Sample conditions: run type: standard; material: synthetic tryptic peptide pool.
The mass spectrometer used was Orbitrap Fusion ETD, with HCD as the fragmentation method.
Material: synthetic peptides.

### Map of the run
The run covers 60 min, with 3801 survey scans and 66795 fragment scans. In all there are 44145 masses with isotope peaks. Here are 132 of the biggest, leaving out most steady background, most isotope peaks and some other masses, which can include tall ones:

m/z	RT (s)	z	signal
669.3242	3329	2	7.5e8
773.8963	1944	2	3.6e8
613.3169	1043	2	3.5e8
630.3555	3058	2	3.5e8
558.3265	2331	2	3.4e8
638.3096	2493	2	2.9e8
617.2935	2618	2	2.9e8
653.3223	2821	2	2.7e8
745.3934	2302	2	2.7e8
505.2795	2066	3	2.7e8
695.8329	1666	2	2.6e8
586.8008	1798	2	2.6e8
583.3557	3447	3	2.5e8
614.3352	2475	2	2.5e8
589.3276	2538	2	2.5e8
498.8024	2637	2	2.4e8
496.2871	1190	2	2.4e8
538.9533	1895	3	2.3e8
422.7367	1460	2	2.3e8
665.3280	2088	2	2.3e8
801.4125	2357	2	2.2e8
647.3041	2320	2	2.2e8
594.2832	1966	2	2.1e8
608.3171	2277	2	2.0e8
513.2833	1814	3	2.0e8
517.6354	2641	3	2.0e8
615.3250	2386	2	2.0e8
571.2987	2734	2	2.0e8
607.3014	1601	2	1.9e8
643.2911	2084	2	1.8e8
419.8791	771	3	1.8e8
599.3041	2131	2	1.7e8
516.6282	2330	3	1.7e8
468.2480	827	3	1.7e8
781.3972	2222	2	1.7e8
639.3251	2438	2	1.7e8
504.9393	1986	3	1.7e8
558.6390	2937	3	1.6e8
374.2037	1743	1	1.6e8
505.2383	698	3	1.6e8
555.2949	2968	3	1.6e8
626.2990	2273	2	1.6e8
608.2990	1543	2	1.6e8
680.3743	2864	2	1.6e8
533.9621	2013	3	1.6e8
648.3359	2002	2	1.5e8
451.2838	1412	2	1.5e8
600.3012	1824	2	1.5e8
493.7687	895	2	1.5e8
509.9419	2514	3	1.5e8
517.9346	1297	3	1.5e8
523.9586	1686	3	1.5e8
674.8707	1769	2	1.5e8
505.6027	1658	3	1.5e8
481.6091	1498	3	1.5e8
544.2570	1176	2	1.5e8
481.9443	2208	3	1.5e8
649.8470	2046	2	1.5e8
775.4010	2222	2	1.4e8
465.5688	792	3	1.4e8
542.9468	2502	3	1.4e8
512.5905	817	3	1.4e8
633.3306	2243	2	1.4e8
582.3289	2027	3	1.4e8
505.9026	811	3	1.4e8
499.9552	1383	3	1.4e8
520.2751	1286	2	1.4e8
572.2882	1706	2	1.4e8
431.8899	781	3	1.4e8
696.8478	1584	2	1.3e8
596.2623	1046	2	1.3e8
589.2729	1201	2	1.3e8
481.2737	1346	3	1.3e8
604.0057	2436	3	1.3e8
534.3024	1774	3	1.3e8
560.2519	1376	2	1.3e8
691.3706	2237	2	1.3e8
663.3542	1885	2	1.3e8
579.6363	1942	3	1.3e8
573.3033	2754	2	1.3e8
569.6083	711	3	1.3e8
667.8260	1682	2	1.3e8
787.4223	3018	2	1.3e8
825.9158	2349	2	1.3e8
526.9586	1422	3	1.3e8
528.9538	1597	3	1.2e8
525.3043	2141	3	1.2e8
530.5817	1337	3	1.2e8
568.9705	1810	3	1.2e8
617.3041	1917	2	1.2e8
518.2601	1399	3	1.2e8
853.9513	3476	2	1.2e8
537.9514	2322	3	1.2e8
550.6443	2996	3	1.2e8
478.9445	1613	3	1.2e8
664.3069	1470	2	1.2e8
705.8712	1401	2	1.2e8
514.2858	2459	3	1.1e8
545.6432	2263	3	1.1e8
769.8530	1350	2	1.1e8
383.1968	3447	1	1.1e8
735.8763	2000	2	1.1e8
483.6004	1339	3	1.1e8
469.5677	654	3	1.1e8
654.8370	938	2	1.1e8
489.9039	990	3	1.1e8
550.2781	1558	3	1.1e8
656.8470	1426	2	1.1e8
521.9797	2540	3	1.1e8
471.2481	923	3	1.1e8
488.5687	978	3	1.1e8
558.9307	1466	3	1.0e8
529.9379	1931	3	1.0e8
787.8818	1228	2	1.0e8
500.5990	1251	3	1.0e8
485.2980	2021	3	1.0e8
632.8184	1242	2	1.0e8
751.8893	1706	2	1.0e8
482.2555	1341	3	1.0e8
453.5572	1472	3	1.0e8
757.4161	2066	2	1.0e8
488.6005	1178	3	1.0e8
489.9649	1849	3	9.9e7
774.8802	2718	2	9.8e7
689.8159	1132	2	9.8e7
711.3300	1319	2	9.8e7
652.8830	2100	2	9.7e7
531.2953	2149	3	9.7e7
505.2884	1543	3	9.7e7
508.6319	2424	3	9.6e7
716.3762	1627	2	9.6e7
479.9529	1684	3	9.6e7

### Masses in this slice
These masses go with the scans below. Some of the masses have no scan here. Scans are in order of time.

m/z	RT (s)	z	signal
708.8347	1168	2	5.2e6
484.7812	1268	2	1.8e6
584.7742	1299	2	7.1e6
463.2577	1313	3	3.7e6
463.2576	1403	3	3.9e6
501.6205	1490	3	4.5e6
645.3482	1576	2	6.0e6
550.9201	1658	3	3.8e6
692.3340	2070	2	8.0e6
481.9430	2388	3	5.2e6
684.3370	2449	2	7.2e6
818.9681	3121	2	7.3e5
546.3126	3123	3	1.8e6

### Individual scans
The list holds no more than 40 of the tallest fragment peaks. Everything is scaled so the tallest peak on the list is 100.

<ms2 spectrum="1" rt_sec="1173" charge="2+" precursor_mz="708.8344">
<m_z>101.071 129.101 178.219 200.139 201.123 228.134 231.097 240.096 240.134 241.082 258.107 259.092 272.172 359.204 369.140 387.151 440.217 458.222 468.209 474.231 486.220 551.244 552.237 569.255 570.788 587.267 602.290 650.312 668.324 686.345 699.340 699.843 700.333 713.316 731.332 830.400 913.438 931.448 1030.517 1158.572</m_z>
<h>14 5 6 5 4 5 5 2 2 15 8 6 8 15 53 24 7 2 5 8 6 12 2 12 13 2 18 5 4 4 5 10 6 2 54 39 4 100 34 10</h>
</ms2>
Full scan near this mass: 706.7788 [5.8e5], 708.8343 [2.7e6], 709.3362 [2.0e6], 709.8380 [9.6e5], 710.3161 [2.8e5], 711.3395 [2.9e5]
First choice: EEQVTVEQDSPR (confidence 99%)
Marked peaks:
- 272.172: y2
- 359.204: y3
- 474.231: y4
- 602.290: y5
- 731.332: y6
- 830.400: y7
- 931.448: y8
- 1030.517: y9
- 1158.572: y10
- 259.092: b2
- 387.151: b3
- 486.220: b4
- 587.267: b5
- 713.316: y6-H2O
- 913.438: y8-H2O
- 570.788: y10-H2O++
- 241.082: b2-H2O
- 369.140: b3-H2O
- 468.209: b4-H2O
- 569.255: b5-H2O
- 668.324: b6-H2O
- 231.097: a2
- 458.222: a4
- 200.139: internal QV-CO
- 201.123: internal VT
- 228.134: internal QV
- 240.096: internal EQ-H2O
- 258.107: internal EQ
- 101.071: Q immonium

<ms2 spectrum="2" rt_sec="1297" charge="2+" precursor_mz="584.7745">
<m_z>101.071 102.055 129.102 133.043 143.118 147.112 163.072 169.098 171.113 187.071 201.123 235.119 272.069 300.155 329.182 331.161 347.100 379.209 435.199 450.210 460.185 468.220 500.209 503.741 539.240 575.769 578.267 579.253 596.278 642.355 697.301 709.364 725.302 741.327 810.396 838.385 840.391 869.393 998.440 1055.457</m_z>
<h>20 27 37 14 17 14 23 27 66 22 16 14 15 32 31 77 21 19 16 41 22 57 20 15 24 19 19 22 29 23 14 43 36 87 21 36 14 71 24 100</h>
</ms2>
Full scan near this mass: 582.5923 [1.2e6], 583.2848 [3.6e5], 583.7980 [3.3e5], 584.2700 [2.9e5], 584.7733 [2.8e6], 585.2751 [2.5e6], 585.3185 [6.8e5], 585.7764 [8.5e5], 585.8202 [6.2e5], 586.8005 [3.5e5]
First choice: LGEC[Carbamidomethyl]LQHPASG (confidence 99%)
Marked peaks:
- 163.072: y2
- 331.161: y4
- 468.220: y5
- 596.278: y6
- 709.364: y7
- 869.393: y8
- 435.199: y8++
- 998.440: y9
- 1055.457: y10
- 171.113: b2
- 300.155: b3
- 460.185: b4
- 838.385: b7
- 503.741: b9++
- 450.210: y5-H2O
- 578.267: y6-H2O
- 579.253: y6-NH3
- 143.118: a2
- 810.396: a7
- 575.769: precursor-H2O++
- 169.098: internal PA
- 187.071: internal GE
- 235.119: internal HP
- 347.100: internal GEC[Carbamidomethyl]
- 379.209: internal LQH
- 539.240: internal C[Carbamidomethyl]LQH
- 101.071: Q immonium
- 102.055: E immonium
- 133.043: C(cam) immonium

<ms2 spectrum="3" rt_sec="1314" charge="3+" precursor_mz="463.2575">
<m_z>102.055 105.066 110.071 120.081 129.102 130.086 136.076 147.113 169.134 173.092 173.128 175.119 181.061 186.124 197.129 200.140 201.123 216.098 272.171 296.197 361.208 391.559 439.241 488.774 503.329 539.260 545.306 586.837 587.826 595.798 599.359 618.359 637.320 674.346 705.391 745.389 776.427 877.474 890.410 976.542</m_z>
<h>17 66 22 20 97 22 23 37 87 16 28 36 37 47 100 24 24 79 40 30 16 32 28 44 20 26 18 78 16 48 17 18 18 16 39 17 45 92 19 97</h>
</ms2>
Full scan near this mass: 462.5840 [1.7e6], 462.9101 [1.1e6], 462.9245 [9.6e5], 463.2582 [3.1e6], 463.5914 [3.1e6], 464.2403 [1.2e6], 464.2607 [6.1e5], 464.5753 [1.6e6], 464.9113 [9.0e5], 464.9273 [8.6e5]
First choice: SQPVVTASDISKR (confidence 99%)
Marked peaks:
- 175.119: y1
- 503.329: y4
- 618.359: y5
- 705.391: y6
- 776.427: y7
- 877.474: y8
- 439.241: y8++
- 976.542: y9
- 488.774: y9++
- 586.837: y11++
- 391.559: y11+++
- 216.098: b2
- 296.197: internal PVV

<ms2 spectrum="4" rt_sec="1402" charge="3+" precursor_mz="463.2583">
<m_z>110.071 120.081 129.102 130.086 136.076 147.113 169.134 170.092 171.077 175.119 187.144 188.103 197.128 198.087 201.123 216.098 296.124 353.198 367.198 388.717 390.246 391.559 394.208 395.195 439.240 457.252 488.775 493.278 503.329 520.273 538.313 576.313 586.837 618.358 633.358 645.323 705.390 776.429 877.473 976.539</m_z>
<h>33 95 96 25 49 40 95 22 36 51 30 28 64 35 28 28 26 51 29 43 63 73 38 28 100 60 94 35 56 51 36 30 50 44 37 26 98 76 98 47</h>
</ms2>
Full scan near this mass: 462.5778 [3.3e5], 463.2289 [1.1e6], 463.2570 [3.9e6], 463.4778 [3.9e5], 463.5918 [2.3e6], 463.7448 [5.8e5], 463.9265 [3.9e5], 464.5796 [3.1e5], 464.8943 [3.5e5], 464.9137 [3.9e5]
Same precursor as scan 3. The peaks in common include that scan's y6, y7, y8, y8++, y9, y9++, y11++ and y11+++.
First choice: SQPVVTASDISKR (confidence 98%)
Marked peaks:
- 175.119: y1
- 390.246: y3
- 503.329: y4
- 618.358: y5
- 705.390: y6
- 353.198: y6++
- 776.429: y7
- 388.717: y7++
- 877.473: y8
- 439.240: y8++
- 976.539: y9
- 488.775: y9++
- 538.313: y10++
- 586.837: y11++
- 391.559: y11+++
- 216.098: b2
- 198.087: b2-H2O
- 296.124: b3-NH3
- 394.208: b4-H2O
- 395.195: b4-NH3
- 493.278: b5-H2O
- 188.103: a2
- 457.252: precursor-H2O+++
- 169.134: internal PV-CO
- 197.128: internal PV
- 201.123: internal VT

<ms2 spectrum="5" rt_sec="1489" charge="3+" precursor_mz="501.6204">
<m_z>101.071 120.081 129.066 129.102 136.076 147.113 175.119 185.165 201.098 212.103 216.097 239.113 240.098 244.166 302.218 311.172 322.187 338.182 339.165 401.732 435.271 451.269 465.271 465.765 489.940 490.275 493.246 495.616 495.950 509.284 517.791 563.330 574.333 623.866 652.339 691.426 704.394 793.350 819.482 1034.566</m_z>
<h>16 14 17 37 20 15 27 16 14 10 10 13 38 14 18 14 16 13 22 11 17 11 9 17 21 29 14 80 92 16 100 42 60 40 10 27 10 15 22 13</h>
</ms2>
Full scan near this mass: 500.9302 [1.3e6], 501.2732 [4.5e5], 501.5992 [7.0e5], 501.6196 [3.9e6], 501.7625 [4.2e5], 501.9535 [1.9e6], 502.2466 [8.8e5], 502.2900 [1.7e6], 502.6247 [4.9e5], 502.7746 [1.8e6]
First choice: QQVISQQKQIFR (confidence 99%)
Marked peaks:
- 175.119: y1
- 322.187: y2
- 435.271: y3
- 563.330: y4
- 691.426: y5
- 819.482: y6
- 1034.566: y8
- 517.791: y8++
- 574.333: y9++
- 623.866: y10++
- 401.732: y6-NH3++
- 465.765: y7-NH3++
- 239.113: b2-H2O
- 240.098: b2-NH3
- 338.182: b3-H2O
- 339.165: b3-NH3
- 451.269: b4-H2O
- 101.071: a1
- 495.616: precursor-H2O+++
- 216.097: internal SQ
- 120.081: F immonium
- 495.950: precursor-H2O+++ 13C

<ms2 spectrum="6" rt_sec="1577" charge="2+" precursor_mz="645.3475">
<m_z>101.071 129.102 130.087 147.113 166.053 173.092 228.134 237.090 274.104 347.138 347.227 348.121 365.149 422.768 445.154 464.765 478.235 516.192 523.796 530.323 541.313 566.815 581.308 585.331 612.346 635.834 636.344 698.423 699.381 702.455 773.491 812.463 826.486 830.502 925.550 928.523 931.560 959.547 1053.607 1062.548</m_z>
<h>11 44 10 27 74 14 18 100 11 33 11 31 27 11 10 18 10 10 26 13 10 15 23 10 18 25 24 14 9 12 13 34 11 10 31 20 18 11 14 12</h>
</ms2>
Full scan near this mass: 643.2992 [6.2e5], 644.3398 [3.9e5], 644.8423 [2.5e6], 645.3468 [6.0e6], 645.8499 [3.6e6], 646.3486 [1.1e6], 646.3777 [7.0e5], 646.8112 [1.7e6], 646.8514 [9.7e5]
First choice: VQNKAASLIQAM[Oxidation] (confidence 99%)
Marked peaks:
- 166.053: y1
- 237.090: y2
- 365.149: y3
- 478.235: y4
- 228.134: b2
- 541.313: b5
- 612.346: b6
- 699.381: b7
- 812.463: b8
- 925.550: b9
- 1053.607: b10
- 173.092: y2-CH4SO
- 347.138: y3-H2O
- 348.121: y3-NH3
- 636.344: precursor-H2O++
- 101.071: Q immonium

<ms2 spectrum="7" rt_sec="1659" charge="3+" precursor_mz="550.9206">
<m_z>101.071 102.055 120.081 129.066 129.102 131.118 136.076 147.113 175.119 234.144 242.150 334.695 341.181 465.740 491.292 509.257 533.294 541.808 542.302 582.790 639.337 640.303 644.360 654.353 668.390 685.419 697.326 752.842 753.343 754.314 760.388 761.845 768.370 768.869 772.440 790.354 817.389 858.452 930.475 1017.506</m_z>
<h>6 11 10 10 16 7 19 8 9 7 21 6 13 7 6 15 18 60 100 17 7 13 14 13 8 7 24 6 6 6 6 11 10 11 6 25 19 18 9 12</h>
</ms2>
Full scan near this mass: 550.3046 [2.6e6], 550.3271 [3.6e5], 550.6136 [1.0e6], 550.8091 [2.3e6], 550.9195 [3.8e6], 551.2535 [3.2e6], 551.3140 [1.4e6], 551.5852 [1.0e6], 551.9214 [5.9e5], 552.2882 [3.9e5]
First choice: AGENDFSIM[Dioxidation]YSTRK (confidence 90%)
Marked peaks:
- 147.113: y1
- 491.292: y4
- 654.353: y5
- 817.389: y6
- 930.475: y7
- 465.740: y7++
- 1017.506: y8
- 509.257: y8++
- 582.790: y9++
- 640.303: y10++
- 697.326: y11++
- 761.845: y12++
- 790.354: y13++
- 129.066: b2
- 129.102: y1-H2O
- 101.071: a2
- 102.055: E immonium
- 120.081: F immonium
- 136.076: Y immonium

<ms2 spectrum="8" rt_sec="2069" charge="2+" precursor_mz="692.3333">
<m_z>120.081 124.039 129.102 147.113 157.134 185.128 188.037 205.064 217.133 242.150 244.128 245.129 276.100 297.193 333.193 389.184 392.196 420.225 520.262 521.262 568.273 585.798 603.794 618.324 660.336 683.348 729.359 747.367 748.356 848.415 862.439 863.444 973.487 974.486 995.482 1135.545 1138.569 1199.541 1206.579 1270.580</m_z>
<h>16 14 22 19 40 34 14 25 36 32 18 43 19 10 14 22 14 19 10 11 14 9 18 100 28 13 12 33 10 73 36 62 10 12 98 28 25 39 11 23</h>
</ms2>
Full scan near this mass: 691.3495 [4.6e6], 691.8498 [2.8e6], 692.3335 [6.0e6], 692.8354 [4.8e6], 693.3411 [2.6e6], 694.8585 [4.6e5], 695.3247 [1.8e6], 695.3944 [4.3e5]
First choice: IAGM[Oxidation]FTEPTSWK (confidence 99%)
Marked peaks:
- 147.113: y1
- 333.193: y2
- 420.225: y3
- 618.324: y5
- 747.367: y6
- 848.415: y7
- 995.482: y8
- 1199.541: y10
- 1270.580: y11
- 185.128: b2
- 242.150: b3
- 389.184: b4
- 129.102: y1-H2O
- 729.359: y6-H2O
- 1135.545: y10-CH4SO
- 1206.579: y11-CH4SO
- 157.134: a2
- 660.336: precursor-CH4SO++
- 205.064: internal GM[Oxidation]
- 276.100: internal AGM[Oxidation]
- 120.081: F immonium

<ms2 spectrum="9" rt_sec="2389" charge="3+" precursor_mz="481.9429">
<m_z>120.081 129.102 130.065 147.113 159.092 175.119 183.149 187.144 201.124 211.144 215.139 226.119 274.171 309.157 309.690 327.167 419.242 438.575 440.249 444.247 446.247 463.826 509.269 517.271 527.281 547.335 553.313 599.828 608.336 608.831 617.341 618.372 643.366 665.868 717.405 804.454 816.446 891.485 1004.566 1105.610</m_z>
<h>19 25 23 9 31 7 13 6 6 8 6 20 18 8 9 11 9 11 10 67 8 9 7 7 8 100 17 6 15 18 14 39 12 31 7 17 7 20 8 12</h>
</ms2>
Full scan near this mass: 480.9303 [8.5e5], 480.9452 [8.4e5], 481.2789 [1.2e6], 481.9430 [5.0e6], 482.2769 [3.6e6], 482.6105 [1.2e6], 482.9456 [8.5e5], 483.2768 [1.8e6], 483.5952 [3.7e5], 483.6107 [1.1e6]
First choice: LPQTLSWAPRFK (confidence 99%)
Marked peaks:
- 147.113: y1
- 547.335: y4
- 274.171: y4++
- 618.372: y5
- 309.690: y5++
- 804.454: y6
- 891.485: y7
- 446.247: y7++
- 1004.566: y8
- 1105.610: y9
- 617.341: y10++
- 665.868: y11++
- 444.247: y11+++
- 211.144: b2
- 440.249: b4
- 129.102: y1-H2O
- 608.336: y10-H2O++
- 608.831: y10-NH3++
- 183.149: a2
- 187.144: internal TL-CO
- 201.124: internal LS
- 215.139: internal TL
- 226.119: internal PQ
- 309.157: internal PQT-H2O
- 327.167: internal PQT
- 527.281: internal PQTLS
- 120.081: F immonium
- 159.092: W immonium

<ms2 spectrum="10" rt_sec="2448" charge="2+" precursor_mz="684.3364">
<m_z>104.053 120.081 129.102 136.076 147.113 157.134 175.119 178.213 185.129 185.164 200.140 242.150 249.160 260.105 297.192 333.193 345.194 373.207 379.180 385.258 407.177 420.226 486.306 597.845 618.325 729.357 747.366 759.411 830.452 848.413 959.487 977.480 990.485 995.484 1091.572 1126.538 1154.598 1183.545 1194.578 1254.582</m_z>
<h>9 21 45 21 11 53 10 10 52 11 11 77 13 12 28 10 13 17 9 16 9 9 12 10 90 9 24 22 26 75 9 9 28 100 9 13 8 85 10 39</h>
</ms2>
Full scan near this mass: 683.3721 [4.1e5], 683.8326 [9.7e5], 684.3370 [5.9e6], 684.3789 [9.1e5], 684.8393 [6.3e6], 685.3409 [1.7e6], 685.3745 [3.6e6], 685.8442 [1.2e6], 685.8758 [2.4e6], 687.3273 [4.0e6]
Against scan 8, the neutral mass is about 15.99 Da lighter. The peaks in common include scan 8's b3, y1, y2, y3, y5, y6, y7 and y8. Moved by the same mass: scan 8's y10 to 1183.545, y11 to 1254.582.
First choice: IAGMFTEPTSWK (confidence 99%)
Marked peaks:
- 147.113: y1
- 333.193: y2
- 420.226: y3
- 618.325: y5
- 747.366: y6
- 848.413: y7
- 995.484: y8
- 1183.545: y10
- 1254.582: y11
- 185.129: b2
- 242.150: b3
- 129.102: y1-H2O
- 729.357: y6-H2O
- 977.480: y8-H2O
- 157.134: a2
- 260.105: internal AGM
- 407.177: internal AGMF
- 104.053: M immonium
- 120.081: F immonium

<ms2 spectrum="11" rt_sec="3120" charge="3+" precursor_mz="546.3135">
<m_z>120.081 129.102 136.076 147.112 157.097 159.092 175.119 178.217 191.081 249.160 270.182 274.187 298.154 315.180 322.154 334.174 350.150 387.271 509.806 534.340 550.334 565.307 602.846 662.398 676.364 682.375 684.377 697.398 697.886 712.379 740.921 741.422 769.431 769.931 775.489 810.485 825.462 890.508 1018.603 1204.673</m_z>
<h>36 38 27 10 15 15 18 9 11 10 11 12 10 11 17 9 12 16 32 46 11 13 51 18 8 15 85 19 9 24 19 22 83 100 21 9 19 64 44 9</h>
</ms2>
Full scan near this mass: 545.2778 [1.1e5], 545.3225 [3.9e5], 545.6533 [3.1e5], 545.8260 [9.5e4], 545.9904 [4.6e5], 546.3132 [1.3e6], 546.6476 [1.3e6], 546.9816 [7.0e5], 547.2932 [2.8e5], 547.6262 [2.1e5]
First choice: VGIYWKDLQFLVR (confidence 99%)
Marked peaks:
- 175.119: y1
- 274.187: y2
- 387.271: y3
- 534.340: y4
- 662.398: y5
- 775.489: y6
- 890.508: y7
- 1018.603: y8
- 509.806: y8++
- 1204.673: y9
- 602.846: y9++
- 684.377: y10++
- 740.921: y11++
- 769.431: y12++
- 157.097: b2
- 270.182: b3
- 682.375: b11++
- 129.102: a2
- 315.180: internal WK
- 322.154: internal YW-CO
- 334.174: internal GIY
- 350.150: internal YW
- 120.081: F immonium
- 136.076: Y immonium
- 159.092: W immonium
- 741.422: y11++ 13C
- 769.931: y12++ 13C

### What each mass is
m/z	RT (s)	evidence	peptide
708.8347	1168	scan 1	EEQVTVEQDSPR
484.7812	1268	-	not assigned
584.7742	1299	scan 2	LGEC[Carbamidomethyl]LQHPASG
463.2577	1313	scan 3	SQPVVTASDISKR
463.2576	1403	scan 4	SQPVVTASDISKR
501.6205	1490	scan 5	QQVISQQKQIFR
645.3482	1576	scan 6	VQNKAASLIQAM[Oxidation]
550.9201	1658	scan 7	AGENDFSIM[Dioxidation]YSTRK
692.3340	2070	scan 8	IAGM[Oxidation]FTEPTSWK
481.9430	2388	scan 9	LPQTLSWAPRFK
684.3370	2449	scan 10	IAGMFTEPTSWK
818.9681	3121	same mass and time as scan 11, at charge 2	VGIYWKDLQFLVR
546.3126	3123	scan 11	VGIYWKDLQFLVR